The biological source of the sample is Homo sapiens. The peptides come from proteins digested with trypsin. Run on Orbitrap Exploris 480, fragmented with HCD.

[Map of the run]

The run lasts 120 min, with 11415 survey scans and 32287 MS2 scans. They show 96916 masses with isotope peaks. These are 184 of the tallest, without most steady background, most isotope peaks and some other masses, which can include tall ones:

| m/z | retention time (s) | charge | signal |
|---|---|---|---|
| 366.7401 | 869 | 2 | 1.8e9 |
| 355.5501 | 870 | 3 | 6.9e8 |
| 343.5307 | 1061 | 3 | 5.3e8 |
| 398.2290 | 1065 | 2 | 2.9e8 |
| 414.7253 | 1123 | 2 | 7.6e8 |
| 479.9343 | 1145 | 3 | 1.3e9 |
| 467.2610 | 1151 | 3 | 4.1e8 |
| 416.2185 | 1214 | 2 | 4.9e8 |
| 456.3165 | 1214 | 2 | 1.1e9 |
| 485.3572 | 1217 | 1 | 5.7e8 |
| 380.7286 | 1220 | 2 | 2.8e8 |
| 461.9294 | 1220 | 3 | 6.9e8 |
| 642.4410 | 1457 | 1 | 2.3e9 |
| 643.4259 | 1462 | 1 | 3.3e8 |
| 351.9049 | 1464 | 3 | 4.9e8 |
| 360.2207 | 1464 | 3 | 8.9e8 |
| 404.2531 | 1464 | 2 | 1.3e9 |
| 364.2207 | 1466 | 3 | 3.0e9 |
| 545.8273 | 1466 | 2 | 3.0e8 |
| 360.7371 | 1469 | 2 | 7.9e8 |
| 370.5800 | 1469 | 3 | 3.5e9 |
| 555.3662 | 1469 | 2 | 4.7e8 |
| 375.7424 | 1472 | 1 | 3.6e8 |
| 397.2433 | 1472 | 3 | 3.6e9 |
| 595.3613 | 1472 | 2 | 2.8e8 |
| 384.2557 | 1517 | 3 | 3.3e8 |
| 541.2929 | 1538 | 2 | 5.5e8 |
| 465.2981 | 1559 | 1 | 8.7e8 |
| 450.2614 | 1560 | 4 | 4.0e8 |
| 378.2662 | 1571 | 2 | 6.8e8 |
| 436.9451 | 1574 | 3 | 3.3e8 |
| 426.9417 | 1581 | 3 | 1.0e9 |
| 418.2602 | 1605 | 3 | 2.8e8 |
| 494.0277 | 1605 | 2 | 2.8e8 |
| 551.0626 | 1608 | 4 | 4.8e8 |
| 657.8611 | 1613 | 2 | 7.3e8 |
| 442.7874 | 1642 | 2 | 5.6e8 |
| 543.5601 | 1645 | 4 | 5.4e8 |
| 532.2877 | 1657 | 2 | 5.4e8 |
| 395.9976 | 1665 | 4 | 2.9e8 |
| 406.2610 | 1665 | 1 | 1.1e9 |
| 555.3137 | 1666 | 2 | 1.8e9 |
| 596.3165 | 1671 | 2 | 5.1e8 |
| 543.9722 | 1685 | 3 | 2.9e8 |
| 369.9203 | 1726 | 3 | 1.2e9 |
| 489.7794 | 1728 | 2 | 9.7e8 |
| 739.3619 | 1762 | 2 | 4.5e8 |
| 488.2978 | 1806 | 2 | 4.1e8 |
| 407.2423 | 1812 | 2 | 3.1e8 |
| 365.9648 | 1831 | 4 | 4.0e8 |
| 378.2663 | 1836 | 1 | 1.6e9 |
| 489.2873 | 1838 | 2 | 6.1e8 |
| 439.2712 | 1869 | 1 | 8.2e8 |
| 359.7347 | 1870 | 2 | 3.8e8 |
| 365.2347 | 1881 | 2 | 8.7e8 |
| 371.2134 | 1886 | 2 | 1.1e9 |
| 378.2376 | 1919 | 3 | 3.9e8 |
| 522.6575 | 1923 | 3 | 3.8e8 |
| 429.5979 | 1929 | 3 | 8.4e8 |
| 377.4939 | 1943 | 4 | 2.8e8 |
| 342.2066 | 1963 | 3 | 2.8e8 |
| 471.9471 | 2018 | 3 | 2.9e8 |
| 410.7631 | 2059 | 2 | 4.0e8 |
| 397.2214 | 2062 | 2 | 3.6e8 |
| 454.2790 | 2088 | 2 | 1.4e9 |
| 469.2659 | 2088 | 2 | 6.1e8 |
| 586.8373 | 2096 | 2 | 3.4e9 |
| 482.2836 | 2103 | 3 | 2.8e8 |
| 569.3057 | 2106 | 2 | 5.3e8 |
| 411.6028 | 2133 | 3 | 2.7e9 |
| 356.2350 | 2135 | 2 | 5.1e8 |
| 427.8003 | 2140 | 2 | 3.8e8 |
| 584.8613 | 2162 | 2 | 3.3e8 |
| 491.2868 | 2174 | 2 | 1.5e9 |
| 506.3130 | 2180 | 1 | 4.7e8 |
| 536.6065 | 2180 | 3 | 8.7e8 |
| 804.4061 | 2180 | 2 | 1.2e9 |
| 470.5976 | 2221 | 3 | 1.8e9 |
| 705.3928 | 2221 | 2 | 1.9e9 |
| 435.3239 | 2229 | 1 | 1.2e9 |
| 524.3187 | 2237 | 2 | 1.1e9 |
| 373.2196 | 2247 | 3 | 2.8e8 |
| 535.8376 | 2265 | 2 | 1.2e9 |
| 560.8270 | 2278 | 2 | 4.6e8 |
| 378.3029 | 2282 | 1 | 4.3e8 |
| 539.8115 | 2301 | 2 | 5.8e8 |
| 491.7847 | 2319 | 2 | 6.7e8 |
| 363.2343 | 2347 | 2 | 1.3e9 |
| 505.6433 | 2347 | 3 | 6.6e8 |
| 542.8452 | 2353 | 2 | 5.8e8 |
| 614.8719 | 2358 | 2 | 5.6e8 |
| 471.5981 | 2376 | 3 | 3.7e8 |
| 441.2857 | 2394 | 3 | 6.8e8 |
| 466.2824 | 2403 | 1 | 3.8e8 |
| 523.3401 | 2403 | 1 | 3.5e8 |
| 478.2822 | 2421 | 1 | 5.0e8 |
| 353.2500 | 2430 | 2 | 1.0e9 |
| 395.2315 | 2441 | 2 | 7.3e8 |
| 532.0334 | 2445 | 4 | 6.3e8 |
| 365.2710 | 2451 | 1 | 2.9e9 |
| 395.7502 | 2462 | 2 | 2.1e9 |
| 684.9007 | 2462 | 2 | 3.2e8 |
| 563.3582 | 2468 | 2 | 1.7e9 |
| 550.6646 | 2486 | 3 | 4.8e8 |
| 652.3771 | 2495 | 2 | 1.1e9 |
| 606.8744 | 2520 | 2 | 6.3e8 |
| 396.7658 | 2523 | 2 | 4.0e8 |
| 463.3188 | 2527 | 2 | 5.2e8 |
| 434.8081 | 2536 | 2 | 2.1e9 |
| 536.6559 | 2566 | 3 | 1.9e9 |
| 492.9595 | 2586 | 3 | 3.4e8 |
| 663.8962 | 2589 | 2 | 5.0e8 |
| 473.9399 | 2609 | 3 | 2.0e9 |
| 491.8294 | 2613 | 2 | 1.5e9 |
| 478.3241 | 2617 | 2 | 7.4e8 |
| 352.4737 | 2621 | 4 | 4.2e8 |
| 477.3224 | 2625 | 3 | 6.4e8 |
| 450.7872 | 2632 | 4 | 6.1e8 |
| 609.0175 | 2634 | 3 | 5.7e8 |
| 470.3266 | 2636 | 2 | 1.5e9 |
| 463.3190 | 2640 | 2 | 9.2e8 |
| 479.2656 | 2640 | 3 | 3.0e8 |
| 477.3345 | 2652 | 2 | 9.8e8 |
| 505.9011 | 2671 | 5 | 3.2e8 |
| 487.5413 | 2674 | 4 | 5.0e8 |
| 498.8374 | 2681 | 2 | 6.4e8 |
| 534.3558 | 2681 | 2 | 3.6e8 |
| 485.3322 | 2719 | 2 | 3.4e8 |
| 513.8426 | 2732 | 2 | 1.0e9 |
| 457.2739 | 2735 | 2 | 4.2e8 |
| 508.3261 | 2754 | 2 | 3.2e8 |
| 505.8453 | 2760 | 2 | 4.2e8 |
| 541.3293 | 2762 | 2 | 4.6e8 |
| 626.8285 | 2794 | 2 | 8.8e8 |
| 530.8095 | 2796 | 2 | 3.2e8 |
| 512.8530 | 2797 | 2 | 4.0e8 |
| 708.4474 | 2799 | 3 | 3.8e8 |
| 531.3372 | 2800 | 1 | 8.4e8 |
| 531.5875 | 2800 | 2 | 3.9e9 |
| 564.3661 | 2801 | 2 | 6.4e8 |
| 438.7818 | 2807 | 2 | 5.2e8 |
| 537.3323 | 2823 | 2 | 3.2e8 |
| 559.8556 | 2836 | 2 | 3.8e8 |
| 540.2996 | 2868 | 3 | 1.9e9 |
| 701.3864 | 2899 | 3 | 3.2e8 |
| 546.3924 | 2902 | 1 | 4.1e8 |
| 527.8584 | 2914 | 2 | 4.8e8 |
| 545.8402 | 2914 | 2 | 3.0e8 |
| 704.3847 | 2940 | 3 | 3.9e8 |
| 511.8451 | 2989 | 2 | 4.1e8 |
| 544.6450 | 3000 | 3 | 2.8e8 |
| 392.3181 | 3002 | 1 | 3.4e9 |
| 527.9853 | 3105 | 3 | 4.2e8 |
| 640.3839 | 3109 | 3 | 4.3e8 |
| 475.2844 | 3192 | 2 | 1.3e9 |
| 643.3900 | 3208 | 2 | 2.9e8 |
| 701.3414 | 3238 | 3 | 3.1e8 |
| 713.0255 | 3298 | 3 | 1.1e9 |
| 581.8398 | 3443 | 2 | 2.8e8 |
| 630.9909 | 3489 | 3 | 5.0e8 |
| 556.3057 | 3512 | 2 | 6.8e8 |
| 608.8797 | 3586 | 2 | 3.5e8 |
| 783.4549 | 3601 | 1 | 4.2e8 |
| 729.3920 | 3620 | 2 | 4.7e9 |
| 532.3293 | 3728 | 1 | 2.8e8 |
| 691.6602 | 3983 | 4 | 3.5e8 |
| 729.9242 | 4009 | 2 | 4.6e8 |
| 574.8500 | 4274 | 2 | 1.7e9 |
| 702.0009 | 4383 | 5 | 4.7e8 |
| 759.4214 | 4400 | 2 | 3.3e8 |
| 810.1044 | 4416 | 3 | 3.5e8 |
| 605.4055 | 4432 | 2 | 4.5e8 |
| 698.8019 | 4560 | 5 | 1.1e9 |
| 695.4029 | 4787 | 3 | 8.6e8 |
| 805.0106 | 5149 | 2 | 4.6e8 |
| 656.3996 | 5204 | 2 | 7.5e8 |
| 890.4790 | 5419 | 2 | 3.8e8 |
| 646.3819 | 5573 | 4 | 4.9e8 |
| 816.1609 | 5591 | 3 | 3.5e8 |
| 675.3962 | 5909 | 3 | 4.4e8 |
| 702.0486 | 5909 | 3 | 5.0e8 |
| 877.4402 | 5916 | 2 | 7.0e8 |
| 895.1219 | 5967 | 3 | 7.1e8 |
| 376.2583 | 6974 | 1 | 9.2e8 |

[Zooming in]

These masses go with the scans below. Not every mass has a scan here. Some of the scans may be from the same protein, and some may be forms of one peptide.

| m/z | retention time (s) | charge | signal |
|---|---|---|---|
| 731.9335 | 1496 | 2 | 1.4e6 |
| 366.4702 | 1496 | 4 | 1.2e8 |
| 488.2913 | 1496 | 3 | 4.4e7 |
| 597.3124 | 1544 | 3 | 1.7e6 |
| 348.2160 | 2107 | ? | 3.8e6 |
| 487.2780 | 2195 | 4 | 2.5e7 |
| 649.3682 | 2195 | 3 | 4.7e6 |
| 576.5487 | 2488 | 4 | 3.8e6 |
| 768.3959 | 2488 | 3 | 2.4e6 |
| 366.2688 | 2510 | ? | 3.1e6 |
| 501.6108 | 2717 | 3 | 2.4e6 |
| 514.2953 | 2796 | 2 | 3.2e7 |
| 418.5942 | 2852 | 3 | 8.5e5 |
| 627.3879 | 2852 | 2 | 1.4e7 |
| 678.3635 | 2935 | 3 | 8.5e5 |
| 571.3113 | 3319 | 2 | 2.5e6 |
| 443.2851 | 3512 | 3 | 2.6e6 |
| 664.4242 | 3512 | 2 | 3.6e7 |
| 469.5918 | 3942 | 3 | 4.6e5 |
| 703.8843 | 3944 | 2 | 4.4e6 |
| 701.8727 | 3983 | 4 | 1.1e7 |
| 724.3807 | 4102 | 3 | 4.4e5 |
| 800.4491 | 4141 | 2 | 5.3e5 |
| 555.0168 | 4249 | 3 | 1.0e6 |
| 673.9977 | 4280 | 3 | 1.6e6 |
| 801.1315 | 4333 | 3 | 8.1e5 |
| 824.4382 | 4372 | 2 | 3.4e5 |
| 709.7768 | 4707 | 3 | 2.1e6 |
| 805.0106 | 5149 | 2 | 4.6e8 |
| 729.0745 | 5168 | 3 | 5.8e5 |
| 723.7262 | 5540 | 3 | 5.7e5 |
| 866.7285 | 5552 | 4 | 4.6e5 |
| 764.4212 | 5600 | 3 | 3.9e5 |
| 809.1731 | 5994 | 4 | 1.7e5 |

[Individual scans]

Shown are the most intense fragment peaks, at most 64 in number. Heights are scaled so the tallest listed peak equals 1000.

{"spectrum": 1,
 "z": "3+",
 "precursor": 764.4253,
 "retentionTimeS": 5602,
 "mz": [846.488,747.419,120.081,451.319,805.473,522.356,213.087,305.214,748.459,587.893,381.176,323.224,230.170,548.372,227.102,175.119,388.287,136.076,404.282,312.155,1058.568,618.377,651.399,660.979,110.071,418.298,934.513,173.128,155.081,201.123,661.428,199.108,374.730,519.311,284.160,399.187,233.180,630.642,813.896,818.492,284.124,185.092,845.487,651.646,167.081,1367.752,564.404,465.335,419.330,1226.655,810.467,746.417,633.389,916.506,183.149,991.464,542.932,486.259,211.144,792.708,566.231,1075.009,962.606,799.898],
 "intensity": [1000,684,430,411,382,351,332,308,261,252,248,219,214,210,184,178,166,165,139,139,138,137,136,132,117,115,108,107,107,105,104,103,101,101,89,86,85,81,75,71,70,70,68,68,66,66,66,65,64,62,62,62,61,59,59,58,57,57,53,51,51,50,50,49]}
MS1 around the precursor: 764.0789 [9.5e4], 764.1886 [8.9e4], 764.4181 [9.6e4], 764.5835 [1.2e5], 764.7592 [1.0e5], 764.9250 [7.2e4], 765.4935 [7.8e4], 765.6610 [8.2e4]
Top candidate: not identified

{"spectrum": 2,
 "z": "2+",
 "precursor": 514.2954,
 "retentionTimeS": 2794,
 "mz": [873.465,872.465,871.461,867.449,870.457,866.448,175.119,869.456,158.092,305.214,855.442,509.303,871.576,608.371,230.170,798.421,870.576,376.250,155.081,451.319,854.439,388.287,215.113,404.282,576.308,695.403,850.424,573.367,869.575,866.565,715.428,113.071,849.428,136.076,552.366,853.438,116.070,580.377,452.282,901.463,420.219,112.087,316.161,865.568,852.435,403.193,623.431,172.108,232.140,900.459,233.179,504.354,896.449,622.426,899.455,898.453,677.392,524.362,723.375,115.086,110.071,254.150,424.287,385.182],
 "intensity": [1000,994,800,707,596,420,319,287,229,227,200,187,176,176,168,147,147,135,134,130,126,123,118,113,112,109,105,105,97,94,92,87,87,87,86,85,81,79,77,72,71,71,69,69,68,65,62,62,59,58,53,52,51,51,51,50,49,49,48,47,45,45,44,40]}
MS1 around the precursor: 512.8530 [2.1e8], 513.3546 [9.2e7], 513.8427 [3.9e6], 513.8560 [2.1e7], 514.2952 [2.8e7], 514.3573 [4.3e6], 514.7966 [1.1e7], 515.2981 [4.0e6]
Top candidate: [+304.2071]-FGVSTGR, very high
Protein: Neuroblast differentiation-associated protein AHNAK (AHNAK, Q09666)
Interpreted peaks: 175.119 [y1]; 158.092 [y1-NH3]; 305.214 [whole tag]; 509.303 [b2]; 608.371 [b3]; 215.113 [y2-NH3]; 576.308 [y6]; 695.403 [b4]; 580.377 [a3]; 452.282 [b1]; 420.219 [y4]; 112.087 [immonium R-NH3]; 316.161 [y3-NH3]; 403.193 [y4-NH3]; 232.140 [y2]; 677.392 [b4-H2O]; 424.287 [a1]

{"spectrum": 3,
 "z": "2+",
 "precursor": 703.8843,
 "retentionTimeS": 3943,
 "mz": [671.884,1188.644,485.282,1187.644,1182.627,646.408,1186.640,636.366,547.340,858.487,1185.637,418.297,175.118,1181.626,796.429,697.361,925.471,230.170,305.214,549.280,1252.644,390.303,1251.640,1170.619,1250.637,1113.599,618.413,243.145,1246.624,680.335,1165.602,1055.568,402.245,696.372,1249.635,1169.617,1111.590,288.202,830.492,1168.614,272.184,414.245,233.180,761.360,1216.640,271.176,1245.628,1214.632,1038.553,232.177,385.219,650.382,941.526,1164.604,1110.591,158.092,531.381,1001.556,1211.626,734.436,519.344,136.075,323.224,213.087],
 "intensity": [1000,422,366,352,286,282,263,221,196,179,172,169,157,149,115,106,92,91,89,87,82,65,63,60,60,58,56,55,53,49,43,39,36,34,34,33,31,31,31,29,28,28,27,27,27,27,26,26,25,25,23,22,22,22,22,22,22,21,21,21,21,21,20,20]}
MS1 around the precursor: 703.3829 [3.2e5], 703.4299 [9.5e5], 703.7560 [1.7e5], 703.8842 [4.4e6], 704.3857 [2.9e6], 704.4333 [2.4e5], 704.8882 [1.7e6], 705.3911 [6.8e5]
Top candidate: [+304.2071]-LEVPDM[+15.9949]NIR, very high
Protein: Neuroblast differentiation-associated protein AHNAK (AHNAK, Q09666)
Interpreted peaks: 671.884 [p-CH4SO++]; 485.282 [y4-CH4SO]; 646.408 [b3]; 547.340 [b2]; 858.487 [b5]; 418.297 [b1]; 175.118 [y1]; 796.429 [y7-CH4SO]; 697.361 [y6-CH4SO]; 925.471 [y8-CH4SO]; 305.214 [whole tag]; 549.280 [y4]; 390.303 [a1]; 618.413 [a3]; 1055.568 [b7-CH4SO]; 402.245 [y3]; 288.202 [y2]; 830.492 [a5]; 761.360 [y6]; 271.176 [y2-NH3]; 1214.632 [b8-H2O]; 385.219 [y3-NH3]; 941.526 [b6-CH4SO]; 158.092 [y1-NH3]; 519.344 [a2]

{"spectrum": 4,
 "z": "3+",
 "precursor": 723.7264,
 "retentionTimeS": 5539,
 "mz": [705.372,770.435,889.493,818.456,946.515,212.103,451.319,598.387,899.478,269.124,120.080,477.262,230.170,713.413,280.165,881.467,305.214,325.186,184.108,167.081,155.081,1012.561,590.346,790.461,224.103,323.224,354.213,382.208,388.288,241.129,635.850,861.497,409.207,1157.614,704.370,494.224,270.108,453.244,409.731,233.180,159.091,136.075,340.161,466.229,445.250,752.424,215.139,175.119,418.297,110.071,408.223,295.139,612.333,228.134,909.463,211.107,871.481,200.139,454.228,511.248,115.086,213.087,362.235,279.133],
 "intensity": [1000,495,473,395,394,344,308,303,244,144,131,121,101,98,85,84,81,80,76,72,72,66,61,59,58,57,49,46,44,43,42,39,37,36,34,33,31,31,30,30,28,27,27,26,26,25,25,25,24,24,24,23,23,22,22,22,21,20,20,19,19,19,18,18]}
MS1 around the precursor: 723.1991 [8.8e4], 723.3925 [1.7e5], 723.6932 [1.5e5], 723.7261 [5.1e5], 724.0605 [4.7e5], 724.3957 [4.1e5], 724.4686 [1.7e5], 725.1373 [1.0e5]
Top candidate: [+304.2071]-GDLDIAGPNLEGDFK[+304.2071], very high
Protein: Neuroblast differentiation-associated protein AHNAK (AHNAK, Q09666)
Interpreted peaks: 705.372 [b4]; 770.435 [y4]; 889.493 [b6]; 818.456 [b5]; 946.515 [b7]; 212.103 [int(PN)]; 451.319 [y1]; 598.387 [y2]; 899.478 [y5]; 269.124 [int(GPN)]; 120.080 [immonium F]; 477.262 [b2]; 713.413 [y3]; 881.467 [y5-H2O]; 305.214 [whole tag]; 325.186 [int(PNL)]; 184.108 [int(PN-CO)]; 155.081 [int(GP)]; 1012.561 [y6]; 590.346 [b3]; 790.461 [a5]; 382.208 [int(GPNL)]; 861.497 [a6]; 1157.614 [b9]; 340.161 [int(AGPN)]; 752.424 [y4-H2O]; 612.333 [y8++]; 228.134 [int(NL)]; 871.481 [b6-H2O]; 200.139 [int(NL-CO)]; 454.228 [int(PNLE)]; 511.248 [int(PNLEG)]; 362.235 [b1]

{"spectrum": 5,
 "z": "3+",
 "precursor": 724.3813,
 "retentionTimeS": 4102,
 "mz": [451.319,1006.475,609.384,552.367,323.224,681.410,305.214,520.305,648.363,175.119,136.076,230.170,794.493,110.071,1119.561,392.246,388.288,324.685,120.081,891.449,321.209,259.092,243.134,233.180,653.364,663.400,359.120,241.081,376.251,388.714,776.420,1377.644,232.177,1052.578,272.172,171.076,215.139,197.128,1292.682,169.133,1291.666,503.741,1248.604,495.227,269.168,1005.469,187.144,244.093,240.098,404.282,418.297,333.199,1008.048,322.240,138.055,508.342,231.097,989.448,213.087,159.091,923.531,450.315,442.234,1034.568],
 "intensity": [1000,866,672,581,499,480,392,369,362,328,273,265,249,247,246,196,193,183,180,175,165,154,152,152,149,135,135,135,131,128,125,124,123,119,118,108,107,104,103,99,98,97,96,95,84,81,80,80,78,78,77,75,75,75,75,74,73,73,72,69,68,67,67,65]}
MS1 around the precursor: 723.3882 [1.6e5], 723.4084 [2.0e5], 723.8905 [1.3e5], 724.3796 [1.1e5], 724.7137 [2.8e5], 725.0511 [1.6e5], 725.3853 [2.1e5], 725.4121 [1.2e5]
Top candidate: [+304.2071]-SQQQDDIEELETK[+304.2071], very high
Protein: Serine/threonine-protein kinase WNK1 (WNK1, Q9H4A3)
Interpreted peaks: 451.319 [y1]; 1006.475 [b6]; 552.367 [y2]; 681.410 [y3]; 305.214 [whole tag]; 520.305 [b2]; 648.363 [b3]; 794.493 [y4]; 1119.561 [b7]; 392.246 [b1]; 891.449 [b5]; 259.092 [int(EE)]; 243.134 [int(IE)]; 663.400 [y3-H2O]; 359.120 [int(QDD)]; 241.081 [int(EE-H2O)]; 776.420 [b4]; 1377.644 [b9]; 1052.578 [y6]; 215.139 [int(IE-CO)]; 1248.604 [b8]; 244.093 [int(QD)]; 231.097 [int(ET)]; 989.448 [b6-NH3]; 213.087 [int(ET-H2O)]; 923.531 [y5]; 1034.568 [y6-H2O]

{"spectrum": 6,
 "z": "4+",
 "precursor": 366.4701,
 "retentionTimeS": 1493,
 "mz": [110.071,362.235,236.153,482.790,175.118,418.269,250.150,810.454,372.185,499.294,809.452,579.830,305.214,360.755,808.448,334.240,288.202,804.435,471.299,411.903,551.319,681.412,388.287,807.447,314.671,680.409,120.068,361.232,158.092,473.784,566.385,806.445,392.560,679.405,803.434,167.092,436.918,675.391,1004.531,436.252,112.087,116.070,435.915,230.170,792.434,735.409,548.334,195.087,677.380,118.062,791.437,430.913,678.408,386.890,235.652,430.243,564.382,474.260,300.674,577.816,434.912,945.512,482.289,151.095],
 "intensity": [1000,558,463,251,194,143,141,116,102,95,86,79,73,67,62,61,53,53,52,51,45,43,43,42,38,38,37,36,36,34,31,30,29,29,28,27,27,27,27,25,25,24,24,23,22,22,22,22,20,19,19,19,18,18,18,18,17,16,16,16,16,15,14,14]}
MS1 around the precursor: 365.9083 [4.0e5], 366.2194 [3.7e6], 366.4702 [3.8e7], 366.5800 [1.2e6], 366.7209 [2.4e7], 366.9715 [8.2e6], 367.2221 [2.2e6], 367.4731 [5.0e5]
Top candidate: [+304.2071]-GHEDK[+304.2071]IR, very high
Protein: EH domain-containing protein 2 (EHD2, Q9NZN4)
Interpreted peaks: 110.071 [immonium H]; 362.235 [b1]; 482.790 [y5++]; 175.118 [y1]; 418.269 [y4++]; 250.150 [b2++]; 372.185 [b4++]; 499.294 [b2]; 305.214 [whole tag]; 360.755 [y3++]; 334.240 [a1]; 288.202 [y2]; 471.299 [a2]; 551.319 [y6++]; 314.671 [b3++]; 158.092 [y1-NH3]; 473.784 [y5-H2O++]; 392.560 [b5+++]; 112.087 [immonium R-NH3]; 548.334 [int(DK[+304.2071])]; 677.380 [int(EDK[+304.2071])]

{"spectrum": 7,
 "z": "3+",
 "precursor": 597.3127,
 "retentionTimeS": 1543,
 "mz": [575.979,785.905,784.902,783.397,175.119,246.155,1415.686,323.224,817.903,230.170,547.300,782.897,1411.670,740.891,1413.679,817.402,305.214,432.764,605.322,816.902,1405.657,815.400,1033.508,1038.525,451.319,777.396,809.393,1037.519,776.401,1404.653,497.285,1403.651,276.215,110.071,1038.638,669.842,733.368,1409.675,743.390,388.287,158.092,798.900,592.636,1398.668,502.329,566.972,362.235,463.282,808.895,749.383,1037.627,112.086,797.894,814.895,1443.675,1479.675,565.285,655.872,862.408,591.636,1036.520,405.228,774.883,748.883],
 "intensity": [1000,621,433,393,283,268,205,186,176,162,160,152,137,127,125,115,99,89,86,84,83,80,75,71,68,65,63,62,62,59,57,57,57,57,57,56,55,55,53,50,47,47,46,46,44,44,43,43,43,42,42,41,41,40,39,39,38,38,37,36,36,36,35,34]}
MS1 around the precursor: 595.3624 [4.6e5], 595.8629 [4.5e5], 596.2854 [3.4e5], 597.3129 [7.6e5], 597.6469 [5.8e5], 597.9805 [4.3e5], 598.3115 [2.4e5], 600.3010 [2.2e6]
Top candidate: [+304.2071]-M[+15.9949]ESEEGK[+304.2071]EAR, high
Protein: Protein PML (PML, P29590)
Interpreted peaks: 575.979 [p-CH4SO+++]; 175.119 [y1]; 246.155 [y2]; 305.214 [whole tag]; 432.764 [y5++]; 605.322 [y8++]; 497.285 [y6++]; 669.842 [y9++]; 733.368 [b4-CH4SO]; 158.092 [y1-NH3]; 112.086 [immonium R-NH3]; 862.408 [b5-CH4SO]; 591.636 [p-NH3+++]

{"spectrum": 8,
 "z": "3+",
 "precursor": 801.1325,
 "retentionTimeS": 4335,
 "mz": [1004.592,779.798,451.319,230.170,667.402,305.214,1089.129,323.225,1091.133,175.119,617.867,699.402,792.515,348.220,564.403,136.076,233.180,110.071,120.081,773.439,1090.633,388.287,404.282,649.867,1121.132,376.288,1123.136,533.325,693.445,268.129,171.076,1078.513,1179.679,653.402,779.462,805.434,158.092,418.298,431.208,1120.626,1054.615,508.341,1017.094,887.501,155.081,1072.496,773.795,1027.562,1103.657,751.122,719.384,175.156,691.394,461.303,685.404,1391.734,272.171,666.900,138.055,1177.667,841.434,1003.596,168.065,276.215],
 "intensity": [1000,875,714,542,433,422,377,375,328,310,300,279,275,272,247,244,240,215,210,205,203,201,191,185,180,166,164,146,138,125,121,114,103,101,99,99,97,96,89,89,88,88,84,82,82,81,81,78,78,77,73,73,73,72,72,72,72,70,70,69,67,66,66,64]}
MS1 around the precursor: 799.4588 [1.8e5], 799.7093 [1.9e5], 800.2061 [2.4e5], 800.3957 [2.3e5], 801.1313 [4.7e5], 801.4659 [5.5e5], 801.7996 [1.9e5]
Top candidate: [+304.2071]-VEGEM[+15.9949]K[+304.2071]VPDVEIK[+304.2071], very high
Protein: Neuroblast differentiation-associated protein AHNAK (AHNAK, Q09666)
Interpreted peaks: 1004.592 [y6]; 779.798 [p-CH4SO+++]; 451.319 [y1]; 305.214 [whole tag]; 699.402 [b7++]; 792.515 [y4]; 564.403 [y2]; 404.282 [b1]; 649.867 [b6++]; 376.288 [a1]; 533.325 [b2]; 693.445 [y3]; 805.434 [b9++]; 1103.657 [y7]; 719.384 [b4]; 691.394 [a4]

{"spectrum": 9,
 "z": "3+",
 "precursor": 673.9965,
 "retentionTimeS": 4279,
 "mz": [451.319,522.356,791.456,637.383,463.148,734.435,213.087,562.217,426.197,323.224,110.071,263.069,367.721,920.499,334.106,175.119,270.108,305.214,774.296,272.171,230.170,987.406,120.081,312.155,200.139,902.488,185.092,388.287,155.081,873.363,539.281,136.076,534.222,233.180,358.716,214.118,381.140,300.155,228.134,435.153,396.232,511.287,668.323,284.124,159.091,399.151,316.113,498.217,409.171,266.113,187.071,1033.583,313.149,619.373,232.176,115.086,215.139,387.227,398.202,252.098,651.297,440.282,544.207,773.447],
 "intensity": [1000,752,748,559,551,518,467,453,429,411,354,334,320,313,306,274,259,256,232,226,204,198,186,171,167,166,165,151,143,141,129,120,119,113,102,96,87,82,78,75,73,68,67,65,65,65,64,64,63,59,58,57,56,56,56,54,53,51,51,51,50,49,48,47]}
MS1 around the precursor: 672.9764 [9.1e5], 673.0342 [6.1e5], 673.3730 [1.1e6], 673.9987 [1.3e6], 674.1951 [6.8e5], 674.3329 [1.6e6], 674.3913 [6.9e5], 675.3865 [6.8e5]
Top candidate: M[+15.9949]DAEVPDVNIEGPDAK[+304.2071], very high
Protein: Neuroblast differentiation-associated protein AHNAK (AHNAK, Q09666)
Interpreted peaks: 451.319 [y1]; 522.356 [y2]; 791.456 [y5]; 637.383 [y3]; 463.148 [b4]; 734.435 [y4]; 213.087 [int(PD)]; 562.217 [b5]; 426.197 [int(PDVN)]; 263.069 [b2]; 367.721 [y4++]; 920.499 [y6]; 334.106 [b3]; 270.108 [b3-CH4SO]; 305.214 [whole tag]; 774.296 [b7]; 987.406 [b9]; 312.155 [int(VPD)]; 200.139 [int(NI-CO)]; 902.488 [y6-H2O]; 185.092 [int(PD-CO)]; 155.081 [int(GP)]; 873.363 [b8]; 539.281 [int(PDVNI)]; 534.222 [a5]; 358.716 [y4-H2O++]; 214.118 [int(VN)]; 300.155 [int(AEV)]; 228.134 [int(NI)]; 435.153 [a4]; 396.232 [y5++]; 668.323 [p-NH3+++]; 284.124 [int(EGP)]; 399.151 [b4-CH4SO]; 316.113 [int(DAE)]; 498.217 [b5-CH4SO]; 266.113 [int(EGP-H2O)]; 187.071 [int(DA)]; 1033.583 [y7]; 619.373 [y3-H2O]; 387.227 [y5-H2O++]; 544.207 [b5-H2O]; 773.447 [y5-H2O]

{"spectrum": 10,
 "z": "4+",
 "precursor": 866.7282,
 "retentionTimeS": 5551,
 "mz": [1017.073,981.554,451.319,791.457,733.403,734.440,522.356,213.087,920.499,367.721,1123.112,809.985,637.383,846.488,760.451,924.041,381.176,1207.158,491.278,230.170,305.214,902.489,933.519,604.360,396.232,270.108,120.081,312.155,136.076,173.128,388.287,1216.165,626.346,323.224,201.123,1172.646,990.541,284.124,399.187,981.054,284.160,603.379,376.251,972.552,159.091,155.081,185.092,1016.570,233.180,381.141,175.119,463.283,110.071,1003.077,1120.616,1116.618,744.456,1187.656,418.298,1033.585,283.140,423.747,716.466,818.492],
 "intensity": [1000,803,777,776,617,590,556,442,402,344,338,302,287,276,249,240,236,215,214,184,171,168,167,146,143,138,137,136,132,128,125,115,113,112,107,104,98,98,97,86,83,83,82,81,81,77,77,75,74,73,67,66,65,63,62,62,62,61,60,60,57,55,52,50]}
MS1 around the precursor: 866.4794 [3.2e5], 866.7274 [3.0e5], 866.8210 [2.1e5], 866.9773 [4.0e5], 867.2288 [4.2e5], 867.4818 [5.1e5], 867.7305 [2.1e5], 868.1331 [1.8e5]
Top candidate: [+304.2071]-ADIEISGPK[+304.2071]VDIDAPDVSIEGPDAK[+304.2071], very high
Protein: Neuroblast differentiation-associated protein AHNAK (AHNAK, Q09666)
Interpreted peaks: 1017.073 [b14++]; 981.554 [b13++]; 451.319 [y1]; 791.457 [y5]; 733.403 [b4]; 734.440 [y4]; 522.356 [y2]; 213.087 [int(PD)]; 920.499 [y6]; 367.721 [y4++]; 1123.112 [b16++]; 809.985 [b10++]; 637.383 [y3]; 846.488 [b5]; 760.451 [b9++]; 924.041 [b12++]; 1207.158 [b18-H2O++]; 491.278 [b2]; 305.214 [whole tag]; 902.489 [y6-H2O]; 933.519 [b6]; 604.360 [b3]; 396.232 [y5++]; 270.108 [int(GPD)]; 312.155 [int(PDV)]; 173.128 [int(IS-CO)]; 1216.165 [b18++]; 201.123 [int(IS)]; 1172.646 [b17++]; 990.541 [b7]; 284.124 [int(DAP)]; 399.187 [int(PDVS)]; 376.251 [b1]; 972.552 [b13-H2O++]; 155.081 [int(GP)]; 185.092 [int(PD-CO)]; 463.283 [a2]; 1120.616 [y8]; 744.456 [int(PK[+304.2071]VD)]; 1033.585 [y7]; 818.492 [a5]

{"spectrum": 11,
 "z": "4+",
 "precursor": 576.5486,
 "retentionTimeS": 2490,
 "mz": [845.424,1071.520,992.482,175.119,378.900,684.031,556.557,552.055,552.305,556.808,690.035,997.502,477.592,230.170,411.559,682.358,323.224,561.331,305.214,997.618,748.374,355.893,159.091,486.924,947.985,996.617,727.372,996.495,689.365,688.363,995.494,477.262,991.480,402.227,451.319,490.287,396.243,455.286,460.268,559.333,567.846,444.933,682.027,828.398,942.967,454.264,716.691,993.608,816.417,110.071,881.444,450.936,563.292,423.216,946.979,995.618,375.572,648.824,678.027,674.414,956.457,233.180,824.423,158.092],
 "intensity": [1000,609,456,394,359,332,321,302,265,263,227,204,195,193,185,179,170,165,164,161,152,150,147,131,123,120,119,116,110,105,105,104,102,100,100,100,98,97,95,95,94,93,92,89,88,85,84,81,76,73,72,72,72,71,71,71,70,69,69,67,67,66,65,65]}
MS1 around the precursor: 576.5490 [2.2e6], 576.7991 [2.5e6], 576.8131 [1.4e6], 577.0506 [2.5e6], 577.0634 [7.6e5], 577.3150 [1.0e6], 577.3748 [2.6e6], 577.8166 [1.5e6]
Top candidate: [+304.2071]-K[+304.2071]GDRS[+79.9663]PEPGQTWTR, very high
Protein: Neuroblast differentiation-associated protein AHNAK (AHNAK, Q09666)
Interpreted peaks: 845.424 [y7]; 1071.520 [y9]; 175.119 [y1]; 552.055 [p-H3PO4++++]; 552.305 [p-H3PO4++++ iso1]; 411.559 [b5+++]; 305.214 [whole tag]; 748.374 [y6]; 355.893 [b4+++]; 159.091 [immonium W]; 486.924 [b7+++]; 455.286 [b3++]; 567.846 [b5-H3PO4++]; 828.398 [y7-NH3]; 563.292 [y4]; 423.216 [y7++]; 648.824 [y11-H3PO4++]; 956.457 [y8-H2O]; 158.092 [y1-NH3]

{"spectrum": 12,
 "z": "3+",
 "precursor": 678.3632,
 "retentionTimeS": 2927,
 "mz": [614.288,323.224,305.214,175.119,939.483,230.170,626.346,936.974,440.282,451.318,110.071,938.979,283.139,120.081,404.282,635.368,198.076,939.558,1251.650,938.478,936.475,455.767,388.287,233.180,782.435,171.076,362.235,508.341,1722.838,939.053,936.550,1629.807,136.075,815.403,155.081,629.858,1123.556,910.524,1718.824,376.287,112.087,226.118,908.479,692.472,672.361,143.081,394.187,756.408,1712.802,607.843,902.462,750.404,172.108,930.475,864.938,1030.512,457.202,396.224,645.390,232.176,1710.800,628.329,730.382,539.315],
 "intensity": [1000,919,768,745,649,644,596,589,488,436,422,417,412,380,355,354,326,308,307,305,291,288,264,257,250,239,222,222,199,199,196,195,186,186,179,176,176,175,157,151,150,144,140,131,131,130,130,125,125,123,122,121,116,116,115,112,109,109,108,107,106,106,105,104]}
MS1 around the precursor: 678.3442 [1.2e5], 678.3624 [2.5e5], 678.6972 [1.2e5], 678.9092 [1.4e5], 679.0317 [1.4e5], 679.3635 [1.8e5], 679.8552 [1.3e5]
Top candidate: [+304.2071]-VSGSFPEDSSK[+304.2071]ER, high
Protein: Syntaxin-7 (STX7, O15400)
Interpreted peaks: 305.214 [whole tag]; 175.119 [y1]; 120.081 [immonium F]; 404.282 [b1]; 635.368 [b4]; 1251.650 [y8]; 455.767 [y5++]; 782.435 [b5]; 1629.807 [y12]; 815.403 [y12++]; 1123.556 [b8]; 910.524 [y5]; 376.287 [a1]; 112.087 [immonium R-NH3]; 672.361 [p-H2O+++]

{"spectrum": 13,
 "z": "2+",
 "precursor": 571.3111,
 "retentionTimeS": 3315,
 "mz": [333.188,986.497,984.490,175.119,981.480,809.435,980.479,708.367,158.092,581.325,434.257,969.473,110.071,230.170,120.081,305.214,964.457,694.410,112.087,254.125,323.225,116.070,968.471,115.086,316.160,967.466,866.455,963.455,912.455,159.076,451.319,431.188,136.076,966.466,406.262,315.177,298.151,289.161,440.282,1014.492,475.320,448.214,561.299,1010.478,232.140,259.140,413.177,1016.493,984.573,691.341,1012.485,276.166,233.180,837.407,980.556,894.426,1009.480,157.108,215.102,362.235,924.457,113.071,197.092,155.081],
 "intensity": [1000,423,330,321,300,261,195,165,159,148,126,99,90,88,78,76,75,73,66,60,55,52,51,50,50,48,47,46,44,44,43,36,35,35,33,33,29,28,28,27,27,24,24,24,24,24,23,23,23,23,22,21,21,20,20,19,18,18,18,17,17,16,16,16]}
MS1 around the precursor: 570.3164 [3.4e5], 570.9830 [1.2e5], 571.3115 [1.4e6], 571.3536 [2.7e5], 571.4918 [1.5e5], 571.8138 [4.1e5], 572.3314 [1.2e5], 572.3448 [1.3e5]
Top candidate: [+304.2071]-EFLDGTR, very high
Protein: Protein PML (PML, P29590)
Interpreted peaks: 333.188 [y3]; 175.119 [y1]; 809.435 [b4]; 708.367 [y6]; 158.092 [y1-NH3]; 581.325 [b2]; 434.257 [b1]; 120.081 [immonium F]; 305.214 [whole tag]; 694.410 [b3]; 112.087 [immonium R-NH3]; 316.160 [y3-NH3]; 866.455 [b5]; 159.076 [int(GT)]; 431.188 [y4-NH3]; 406.262 [a1]; 315.177 [y3-H2O]; 448.214 [y4]; 561.299 [y5]; 259.140 [y2-NH3]; 691.341 [y6-NH3]; 276.166 [y2]; 157.108 [y1-H2O]

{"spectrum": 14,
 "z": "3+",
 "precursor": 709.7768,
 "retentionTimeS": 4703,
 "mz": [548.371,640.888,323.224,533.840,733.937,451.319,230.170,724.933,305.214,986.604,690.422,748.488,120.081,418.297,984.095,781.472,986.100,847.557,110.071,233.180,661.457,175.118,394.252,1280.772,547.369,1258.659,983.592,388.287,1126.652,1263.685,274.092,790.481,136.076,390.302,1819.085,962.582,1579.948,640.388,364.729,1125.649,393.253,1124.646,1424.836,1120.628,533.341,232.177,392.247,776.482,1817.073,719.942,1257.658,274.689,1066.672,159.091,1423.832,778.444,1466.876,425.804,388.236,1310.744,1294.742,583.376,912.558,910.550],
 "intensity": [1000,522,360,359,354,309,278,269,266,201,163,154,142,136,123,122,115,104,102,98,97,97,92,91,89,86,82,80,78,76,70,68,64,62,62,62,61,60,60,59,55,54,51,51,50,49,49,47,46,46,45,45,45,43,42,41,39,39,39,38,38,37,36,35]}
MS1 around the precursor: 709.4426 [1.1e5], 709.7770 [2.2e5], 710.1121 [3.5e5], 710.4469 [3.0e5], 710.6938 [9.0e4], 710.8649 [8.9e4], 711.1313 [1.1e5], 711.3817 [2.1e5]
Top candidate: [+304.2071]-LK[+304.2071]TDVDVSLPK[+304.2071], very high
Protein: Neuroblast differentiation-associated protein AHNAK (AHNAK, Q09666)
Interpreted peaks: 548.371 [y2]; 640.888 [b6++]; 533.840 [b4++]; 733.937 [b8++]; 451.319 [y1]; 724.933 [b8-H2O++]; 305.214 [whole tag]; 690.422 [b7++]; 748.488 [y4]; 418.297 [b1]; 781.472 [b9-H2O++]; 847.557 [y5]; 661.457 [y3]; 1280.772 [b6]; 790.481 [b9++]; 390.302 [a1]; 962.582 [y6]; 1579.948 [b9]; 274.689 [y2++]; 1066.672 [b4]; 1466.876 [b8]; 425.804 [b2++]; 583.376 [b5++]

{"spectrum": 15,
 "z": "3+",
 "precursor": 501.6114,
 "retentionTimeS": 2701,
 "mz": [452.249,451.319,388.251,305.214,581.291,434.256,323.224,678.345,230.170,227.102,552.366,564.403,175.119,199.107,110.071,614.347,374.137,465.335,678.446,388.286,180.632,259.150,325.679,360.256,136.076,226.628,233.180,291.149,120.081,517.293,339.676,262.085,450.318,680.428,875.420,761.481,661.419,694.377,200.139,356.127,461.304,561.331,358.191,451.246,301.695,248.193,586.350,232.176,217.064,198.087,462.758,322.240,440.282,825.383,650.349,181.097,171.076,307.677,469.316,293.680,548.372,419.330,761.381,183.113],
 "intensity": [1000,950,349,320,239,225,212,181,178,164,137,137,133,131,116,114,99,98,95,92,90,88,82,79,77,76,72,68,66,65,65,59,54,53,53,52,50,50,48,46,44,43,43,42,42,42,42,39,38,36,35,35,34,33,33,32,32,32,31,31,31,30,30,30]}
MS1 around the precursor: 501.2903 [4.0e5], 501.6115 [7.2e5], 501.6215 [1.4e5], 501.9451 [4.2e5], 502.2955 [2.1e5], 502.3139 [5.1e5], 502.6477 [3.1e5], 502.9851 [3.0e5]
Top candidate: [+304.2071]-M[+15.9949]PEM[+15.9949]NIK[+304.2071], very high
Protein: Neuroblast differentiation-associated protein AHNAK (AHNAK, Q09666)
Interpreted peaks: 452.249 [b1]; 451.319 [y1]; 305.214 [whole tag]; 678.345 [b3]; 564.403 [y2]; 614.347 [b3-CH4SO]; 374.137 [int(PEM[+15.9949])]; 678.446 [y3]; 875.420 [b5-CH4SO]; 761.481 [y4-CH4SO]; 661.419 [y3-NH3]; 356.127 [int(PEM[+15.9949]-H2O)]; 825.383 [b4]; 650.349 [a3]; 761.381 [b4-CH4SO]

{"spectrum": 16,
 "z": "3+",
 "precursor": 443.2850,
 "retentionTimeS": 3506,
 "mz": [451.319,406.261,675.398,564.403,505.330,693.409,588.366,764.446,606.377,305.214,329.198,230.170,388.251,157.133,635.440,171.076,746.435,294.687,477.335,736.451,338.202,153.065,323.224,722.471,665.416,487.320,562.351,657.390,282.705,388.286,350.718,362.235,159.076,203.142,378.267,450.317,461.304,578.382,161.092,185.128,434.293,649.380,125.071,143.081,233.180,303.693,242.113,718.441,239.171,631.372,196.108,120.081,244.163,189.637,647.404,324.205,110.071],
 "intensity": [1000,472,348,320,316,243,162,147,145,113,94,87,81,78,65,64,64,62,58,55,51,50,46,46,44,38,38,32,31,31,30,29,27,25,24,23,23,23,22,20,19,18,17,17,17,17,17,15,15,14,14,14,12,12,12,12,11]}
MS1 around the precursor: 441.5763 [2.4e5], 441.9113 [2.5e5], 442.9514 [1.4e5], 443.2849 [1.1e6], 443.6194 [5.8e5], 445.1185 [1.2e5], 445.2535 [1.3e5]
Top candidate: [+304.2071]-TVTSALK[+304.2071], very high
Protein: EH domain-containing protein 2 (EHD2, Q9NZN4)
Interpreted peaks: 451.319 [y1]; 406.261 [b1]; 675.398 [b4-H2O]; 564.403 [y2]; 505.330 [b2]; 693.409 [b4]; 588.366 [b3-H2O]; 764.446 [b5]; 606.377 [b3]; 305.214 [whole tag]; 157.133 [int(AL-CO)]; 635.440 [y3]; 746.435 [b5-H2O]; 477.335 [a2]; 736.451 [a5]; 722.471 [y4]; 665.416 [a4]; 487.320 [b2-H2O]; 282.705 [y2++]; 159.076 [int(SA)]; 378.267 [a1]; 578.382 [a3]; 185.128 [int(AL)]; 434.293 [y1-NH3]

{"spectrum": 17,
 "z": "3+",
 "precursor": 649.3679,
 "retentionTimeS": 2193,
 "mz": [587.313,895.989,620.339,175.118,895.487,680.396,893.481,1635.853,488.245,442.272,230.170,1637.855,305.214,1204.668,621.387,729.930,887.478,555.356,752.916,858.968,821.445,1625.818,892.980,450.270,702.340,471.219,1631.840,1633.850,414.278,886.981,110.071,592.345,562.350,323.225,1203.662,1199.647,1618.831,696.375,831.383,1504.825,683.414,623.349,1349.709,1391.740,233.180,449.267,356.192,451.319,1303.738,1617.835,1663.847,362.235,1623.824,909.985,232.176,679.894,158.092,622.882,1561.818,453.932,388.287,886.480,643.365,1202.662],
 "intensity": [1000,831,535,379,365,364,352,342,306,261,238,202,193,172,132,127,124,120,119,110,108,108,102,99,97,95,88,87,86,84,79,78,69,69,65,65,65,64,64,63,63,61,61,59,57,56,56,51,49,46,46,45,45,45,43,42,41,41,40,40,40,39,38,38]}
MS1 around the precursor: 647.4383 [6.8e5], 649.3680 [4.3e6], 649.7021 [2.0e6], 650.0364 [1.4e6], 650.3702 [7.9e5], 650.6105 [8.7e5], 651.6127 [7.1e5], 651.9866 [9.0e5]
Top candidate: [+304.2071]-HIQK[+304.2071]EDVPSER, very high
Protein: Alpha-S1-casein (CSN1S1, P02662, Bos taurus), a common contaminant
Interpreted peaks: 587.313 [y5]; 175.118 [y1]; 680.396 [b6++]; 488.245 [y4]; 442.272 [b1]; 305.214 [whole tag]; 729.930 [b7++]; 555.356 [b2]; 752.916 [y10++]; 702.340 [y6]; 471.219 [y4-NH3]; 414.278 [a1]; 110.071 [immonium H]; 696.375 [y9++]; 831.383 [y7]; 1504.825 [y10]; 683.414 [b3]; 1391.740 [y9]; 158.092 [y1-NH3]; 622.882 [b5++]; 643.365 [p-H2O+++]

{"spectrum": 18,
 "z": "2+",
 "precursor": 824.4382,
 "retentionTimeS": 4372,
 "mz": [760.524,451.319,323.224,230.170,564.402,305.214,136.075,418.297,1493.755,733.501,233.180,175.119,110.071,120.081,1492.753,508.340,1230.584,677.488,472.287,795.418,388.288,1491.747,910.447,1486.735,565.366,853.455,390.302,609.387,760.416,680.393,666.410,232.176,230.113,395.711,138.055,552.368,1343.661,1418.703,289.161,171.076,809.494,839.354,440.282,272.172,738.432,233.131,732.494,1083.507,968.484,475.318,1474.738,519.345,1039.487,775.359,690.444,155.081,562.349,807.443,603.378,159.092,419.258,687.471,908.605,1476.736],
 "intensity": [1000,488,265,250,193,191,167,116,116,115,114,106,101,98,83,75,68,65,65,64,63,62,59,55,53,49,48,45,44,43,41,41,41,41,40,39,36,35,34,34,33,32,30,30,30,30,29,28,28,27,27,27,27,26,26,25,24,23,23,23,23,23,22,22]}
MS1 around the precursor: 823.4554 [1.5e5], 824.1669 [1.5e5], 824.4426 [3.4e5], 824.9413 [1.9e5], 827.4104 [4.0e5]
Top candidate: [+304.2071]-LFDDDETGK[+304.2071], very high
Protein: Centrin-1 (CETN1, Q12798) (or a close relative)
Interpreted peaks: 451.319 [y1]; 305.214 [whole tag]; 418.297 [b1]; 120.081 [immonium F]; 508.340 [y2]; 1230.584 [y8]; 795.418 [b4]; 910.447 [b5]; 565.366 [b2]; 853.455 [y5]; 390.302 [a1]; 609.387 [y3]; 680.393 [b3]; 738.432 [y4]; 1083.507 [y7]; 968.484 [y6]; 1039.487 [b6]

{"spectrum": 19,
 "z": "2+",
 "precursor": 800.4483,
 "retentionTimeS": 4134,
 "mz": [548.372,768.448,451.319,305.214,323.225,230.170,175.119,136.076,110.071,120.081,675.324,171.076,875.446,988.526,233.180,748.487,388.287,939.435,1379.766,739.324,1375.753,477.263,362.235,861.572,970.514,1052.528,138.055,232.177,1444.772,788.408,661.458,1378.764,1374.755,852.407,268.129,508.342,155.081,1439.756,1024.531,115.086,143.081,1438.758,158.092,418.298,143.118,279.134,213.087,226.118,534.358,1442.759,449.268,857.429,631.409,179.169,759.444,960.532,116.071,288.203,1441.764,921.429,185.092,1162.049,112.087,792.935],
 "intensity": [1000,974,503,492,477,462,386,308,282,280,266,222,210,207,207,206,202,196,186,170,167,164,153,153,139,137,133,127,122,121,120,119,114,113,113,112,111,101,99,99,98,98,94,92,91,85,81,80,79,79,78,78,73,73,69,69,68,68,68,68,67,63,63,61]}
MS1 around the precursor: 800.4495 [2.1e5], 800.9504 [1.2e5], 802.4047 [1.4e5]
Top candidate: [+304.2071]-GDM[+15.9949]DISLPK[+304.2071], very high
Protein: Neuroblast differentiation-associated protein AHNAK (AHNAK, Q09666)
Interpreted peaks: 548.372 [y2]; 768.448 [p-CH4SO++]; 451.319 [y1]; 305.214 [whole tag]; 675.324 [b4-CH4SO]; 875.446 [b6-CH4SO]; 988.526 [b7-CH4SO]; 748.487 [y4]; 939.435 [b6]; 739.324 [b4]; 477.263 [b2]; 362.235 [b1]; 861.572 [y5]; 1052.528 [b7]; 788.408 [b5-CH4SO]; 661.458 [y3]; 852.407 [b5]; 1024.531 [a7]; 449.268 [a2]; 921.429 [b6-H2O]

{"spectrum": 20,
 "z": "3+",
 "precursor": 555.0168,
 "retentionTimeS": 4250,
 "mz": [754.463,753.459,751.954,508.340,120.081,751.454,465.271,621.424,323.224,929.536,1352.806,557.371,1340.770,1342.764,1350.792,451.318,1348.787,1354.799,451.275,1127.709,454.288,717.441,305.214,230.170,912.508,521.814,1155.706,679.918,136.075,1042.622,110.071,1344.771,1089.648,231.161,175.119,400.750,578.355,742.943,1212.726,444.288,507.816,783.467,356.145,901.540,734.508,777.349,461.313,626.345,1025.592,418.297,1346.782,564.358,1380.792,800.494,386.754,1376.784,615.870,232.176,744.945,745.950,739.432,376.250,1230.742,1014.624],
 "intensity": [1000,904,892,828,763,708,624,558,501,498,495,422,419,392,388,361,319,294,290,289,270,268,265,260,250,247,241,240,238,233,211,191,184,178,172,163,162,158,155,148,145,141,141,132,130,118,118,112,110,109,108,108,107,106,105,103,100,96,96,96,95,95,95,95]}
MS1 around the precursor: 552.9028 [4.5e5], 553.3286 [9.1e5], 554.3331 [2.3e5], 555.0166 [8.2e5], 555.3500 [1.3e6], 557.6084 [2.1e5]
Top candidate: [+304.2071]-RIPEEILGK[+304.2071], very high
Protein: Dual specificity mitogen-activated protein kinase kinase 2 (MAP2K2, P36507)
Interpreted peaks: 508.340 [y2]; 465.271 [b5++]; 621.424 [y3]; 929.536 [b5]; 557.371 [b2-NH3]; 451.318 [y1]; 1127.709 [a7]; 305.214 [whole tag]; 912.508 [b5-NH3]; 521.814 [b6++]; 1155.706 [b7]; 1042.622 [b6]; 1089.648 [y7]; 231.161 [b1++]; 400.750 [b4++]; 578.355 [b7++]; 1212.726 [b8]; 783.467 [b4-NH3]; 356.145 [int(PEE)]; 901.540 [a5]; 734.508 [y4]; 461.313 [b1]; 1025.592 [b6-NH3]; 800.494 [b4]; 1014.624 [a6]

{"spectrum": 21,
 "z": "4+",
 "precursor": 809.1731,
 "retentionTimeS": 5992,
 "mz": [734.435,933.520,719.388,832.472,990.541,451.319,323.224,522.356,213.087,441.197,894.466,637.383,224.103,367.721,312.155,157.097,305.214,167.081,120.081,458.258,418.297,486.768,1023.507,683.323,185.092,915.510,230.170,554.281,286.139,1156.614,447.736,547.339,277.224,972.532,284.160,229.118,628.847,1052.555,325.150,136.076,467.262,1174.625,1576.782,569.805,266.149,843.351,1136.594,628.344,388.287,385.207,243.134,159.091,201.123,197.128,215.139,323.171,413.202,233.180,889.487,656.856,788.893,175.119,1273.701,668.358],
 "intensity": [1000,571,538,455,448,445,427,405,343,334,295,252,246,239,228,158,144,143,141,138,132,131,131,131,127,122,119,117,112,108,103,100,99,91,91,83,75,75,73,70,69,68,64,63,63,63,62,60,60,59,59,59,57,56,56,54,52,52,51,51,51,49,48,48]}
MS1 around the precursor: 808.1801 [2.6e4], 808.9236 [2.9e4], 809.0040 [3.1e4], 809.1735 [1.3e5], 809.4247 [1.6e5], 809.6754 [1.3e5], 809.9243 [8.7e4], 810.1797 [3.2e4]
Top candidate: [+304.2071]-LEGDLTGPSVGVEVPDVELEC[+57.0215]PDAK[+304.2071], very high
Protein: Neuroblast differentiation-associated protein AHNAK (AHNAK, Q09666)
Interpreted peaks: 734.435 [y4]; 933.520 [b6]; 719.388 [b4]; 832.472 [b5]; 990.541 [b7]; 451.319 [y1]; 522.356 [y2]; 213.087 [int(PD)]; 441.197 [int(EVPD)]; 894.466 [y5]; 637.383 [y3]; 367.721 [y4++]; 312.155 [int(VPD)]; 157.097 [int(VG)]; 305.214 [whole tag]; 167.081 [int(PS-H2O)]; 418.297 [b1]; 1023.507 [y6]; 683.323 [int(PDVELE)]; 185.092 [int(PS)]; 915.510 [b6-H2O]; 554.281 [int(PDVEL)]; 286.139 [int(GDL)]; 1156.614 [b9-H2O]; 447.736 [y5++]; 547.339 [b2]; 972.532 [b7-H2O]; 284.160 [int(PSV)]; 229.118 [int(DL)]; 1174.625 [b9]; 1576.782 [y11]; 266.149 [int(PSV-H2O)]; 1136.594 [y7]; 385.207 [int(VGVE)]; 243.134 [int(EL)]; 201.123 [int(DL-CO)]; 197.128 [int(VP)]; 215.139 [int(LT)]; 788.893 [y11++]; 1273.701 [b10]

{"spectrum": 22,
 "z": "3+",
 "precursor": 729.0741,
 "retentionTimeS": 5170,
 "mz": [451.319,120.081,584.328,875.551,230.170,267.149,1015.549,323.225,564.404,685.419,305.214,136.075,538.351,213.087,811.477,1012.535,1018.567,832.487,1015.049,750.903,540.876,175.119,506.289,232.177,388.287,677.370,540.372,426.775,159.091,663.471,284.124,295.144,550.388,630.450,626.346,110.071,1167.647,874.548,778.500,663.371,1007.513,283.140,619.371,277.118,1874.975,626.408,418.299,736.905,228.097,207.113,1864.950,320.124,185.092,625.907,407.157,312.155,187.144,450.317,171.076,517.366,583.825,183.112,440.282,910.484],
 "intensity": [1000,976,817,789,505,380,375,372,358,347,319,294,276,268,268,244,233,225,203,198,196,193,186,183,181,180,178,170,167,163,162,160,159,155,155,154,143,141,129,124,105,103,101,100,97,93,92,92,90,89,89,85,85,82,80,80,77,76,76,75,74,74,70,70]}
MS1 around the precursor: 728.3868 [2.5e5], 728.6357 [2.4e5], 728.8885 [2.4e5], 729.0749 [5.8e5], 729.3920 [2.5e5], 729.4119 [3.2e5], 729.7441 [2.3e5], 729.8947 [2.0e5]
Top candidate: [+304.2071]-K[+304.2071]DAEDWFFSK[+304.2071], very high
Protein: Keratin, type I cytoskeletal 17 (KRT17, Q04695) (or a close relative), a common contaminant
Interpreted peaks: 451.319 [y1]; 120.081 [immonium F]; 584.328 [b5++]; 685.419 [y3]; 305.214 [whole tag]; 538.351 [y2]; 1018.567 [y5]; 832.487 [y4]; 750.903 [b7++]; 677.370 [b6++]; 426.775 [b2++]; 159.091 [immonium W]; 1167.647 [b5]

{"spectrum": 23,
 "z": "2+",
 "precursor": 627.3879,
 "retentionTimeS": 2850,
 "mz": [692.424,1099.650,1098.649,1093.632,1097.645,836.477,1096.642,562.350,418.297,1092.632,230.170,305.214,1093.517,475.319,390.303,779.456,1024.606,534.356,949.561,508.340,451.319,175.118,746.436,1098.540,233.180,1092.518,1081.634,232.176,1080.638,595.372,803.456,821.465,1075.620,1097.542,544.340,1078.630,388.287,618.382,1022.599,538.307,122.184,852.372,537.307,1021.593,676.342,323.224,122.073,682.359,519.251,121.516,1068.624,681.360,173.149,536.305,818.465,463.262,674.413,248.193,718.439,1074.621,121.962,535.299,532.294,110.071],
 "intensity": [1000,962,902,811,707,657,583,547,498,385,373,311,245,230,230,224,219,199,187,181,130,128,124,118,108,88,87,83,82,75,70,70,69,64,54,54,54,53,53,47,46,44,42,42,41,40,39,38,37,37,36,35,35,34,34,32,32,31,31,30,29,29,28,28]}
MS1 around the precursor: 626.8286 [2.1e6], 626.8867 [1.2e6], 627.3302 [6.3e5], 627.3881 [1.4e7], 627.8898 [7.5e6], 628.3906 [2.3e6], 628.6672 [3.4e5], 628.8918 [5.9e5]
Top candidate: [+304.2071]-LGSPSGK[+304.2071], very high
Protein: Neuroblast differentiation-associated protein AHNAK (AHNAK, Q09666)
Interpreted peaks: 692.424 [y4]; 836.477 [y6]; 562.350 [b3]; 418.297 [b1]; 305.214 [whole tag]; 475.319 [b2]; 390.303 [a1]; 779.456 [y5]; 534.356 [a3]; 508.340 [y2]; 451.319 [y1]; 746.436 [b5]; 595.372 [y3]; 803.456 [b6]; 544.340 [b3-H2O]; 618.382 [p-H2O++]; 818.465 [y6-H2O]; 674.413 [y4-H2O]; 718.439 [a5]

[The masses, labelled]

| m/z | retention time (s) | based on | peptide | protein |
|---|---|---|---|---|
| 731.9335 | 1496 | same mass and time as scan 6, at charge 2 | [+304.2071]-GHEDK[+304.2071]IR | EHD2 |
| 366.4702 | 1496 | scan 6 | [+304.2071]-GHEDK[+304.2071]IR | EHD2 |
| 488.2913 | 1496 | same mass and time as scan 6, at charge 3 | [+304.2071]-GHEDK[+304.2071]IR | EHD2 |
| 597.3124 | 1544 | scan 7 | [+304.2071]-M[+15.9949]ESEEGK[+304.2071]EAR | PML |
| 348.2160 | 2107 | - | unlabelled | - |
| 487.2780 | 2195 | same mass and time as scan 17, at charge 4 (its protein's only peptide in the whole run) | [+304.2071]-HIQK[+304.2071]EDVPSER | CSN1S1 of Bos taurus, a contaminant (rests on one peptide) |
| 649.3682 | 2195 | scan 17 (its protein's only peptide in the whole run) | [+304.2071]-HIQK[+304.2071]EDVPSER | CSN1S1 of Bos taurus, a contaminant (rests on one peptide) |
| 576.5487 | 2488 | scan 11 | [+304.2071]-K[+304.2071]GDRS[+79.9663]PEPGQTWTR | AHNAK |
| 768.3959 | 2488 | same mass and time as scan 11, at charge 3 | [+304.2071]-K[+304.2071]GDRS[+79.9663]PEPGQTWTR | AHNAK |
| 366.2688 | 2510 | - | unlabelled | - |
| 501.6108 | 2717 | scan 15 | [+304.2071]-M[+15.9949]PEM[+15.9949]NIK[+304.2071] | AHNAK |
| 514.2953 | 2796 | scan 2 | [+304.2071]-FGVSTGR | AHNAK |
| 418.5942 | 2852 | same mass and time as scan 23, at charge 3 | [+304.2071]-LGSPSGK[+304.2071] | AHNAK |
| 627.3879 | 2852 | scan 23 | [+304.2071]-LGSPSGK[+304.2071] | AHNAK |
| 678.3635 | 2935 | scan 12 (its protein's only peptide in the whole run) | [+304.2071]-VSGSFPEDSSK[+304.2071]ER | STX7 (rests on one peptide) |
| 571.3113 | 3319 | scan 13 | [+304.2071]-EFLDGTR | PML |
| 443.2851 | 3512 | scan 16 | [+304.2071]-TVTSALK[+304.2071] | EHD2 |
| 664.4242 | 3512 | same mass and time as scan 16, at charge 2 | [+304.2071]-TVTSALK[+304.2071] | EHD2 |
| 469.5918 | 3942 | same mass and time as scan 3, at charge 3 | [+304.2071]-LEVPDM[+15.9949]NIR | AHNAK |
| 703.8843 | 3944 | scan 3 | [+304.2071]-LEVPDM[+15.9949]NIR | AHNAK |
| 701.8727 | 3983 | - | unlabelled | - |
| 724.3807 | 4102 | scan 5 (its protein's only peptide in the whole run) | [+304.2071]-SQQQDDIEELETK[+304.2071] | WNK1 (rests on one peptide) |
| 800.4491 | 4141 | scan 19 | [+304.2071]-GDM[+15.9949]DISLPK[+304.2071] | AHNAK |
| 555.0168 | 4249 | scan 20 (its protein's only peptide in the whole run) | [+304.2071]-RIPEEILGK[+304.2071] | MAP2K2 (rests on one peptide) |
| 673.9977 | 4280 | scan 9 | M[+15.9949]DAEVPDVNIEGPDAK[+304.2071] | AHNAK |
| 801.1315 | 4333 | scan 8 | [+304.2071]-VEGEM[+15.9949]K[+304.2071]VPDVEIK[+304.2071] | AHNAK |
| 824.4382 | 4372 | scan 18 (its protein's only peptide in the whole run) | [+304.2071]-LFDDDETGK[+304.2071] | CETN1 (or a close relative) (rests on one peptide) |
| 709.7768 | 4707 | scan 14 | [+304.2071]-LK[+304.2071]TDVDVSLPK[+304.2071] | AHNAK |
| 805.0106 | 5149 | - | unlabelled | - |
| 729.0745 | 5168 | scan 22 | [+304.2071]-K[+304.2071]DAEDWFFSK[+304.2071] | KRT17 (or a close relative), a contaminant |
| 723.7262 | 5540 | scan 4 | [+304.2071]-GDLDIAGPNLEGDFK[+304.2071] | AHNAK |
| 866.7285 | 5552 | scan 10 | [+304.2071]-ADIEISGPK[+304.2071]VDIDAPDVSIEGPDAK[+304.2071] | AHNAK |
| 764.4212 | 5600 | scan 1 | unlabelled | - |
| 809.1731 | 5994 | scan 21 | [+304.2071]-LEGDLTGPSVGVEVPDVELEC[+57.0215]PDAK[+304.2071] | AHNAK |

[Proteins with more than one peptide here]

- Scans 2, 3, 4, 8, 9, 10, 11, 14, 15, 19, 21 and 23: 12 peptides of Neuroblast differentiation-associated protein AHNAK (AHNAK, Q09666). These scans cover residues 89-102, 314-320, 557-563, 808-814, 1220-1232, 1418-1433, 1593-1603, 1880-1904, 2482-2490, 3431-3445, 4343-4367 and 4609-4617 of its 5890 residues.
- Scans 6 and 16: 2 peptides of EH domain-containing protein 2 (EHD2, Q9NZN4). These scans cover residues 20-26 and 209-215 of its 543 residues.
- Scans 7 and 13: 2 peptides of Protein PML (PML, P29590). These scans cover residues 176-182 and 491-500 of its 882 residues.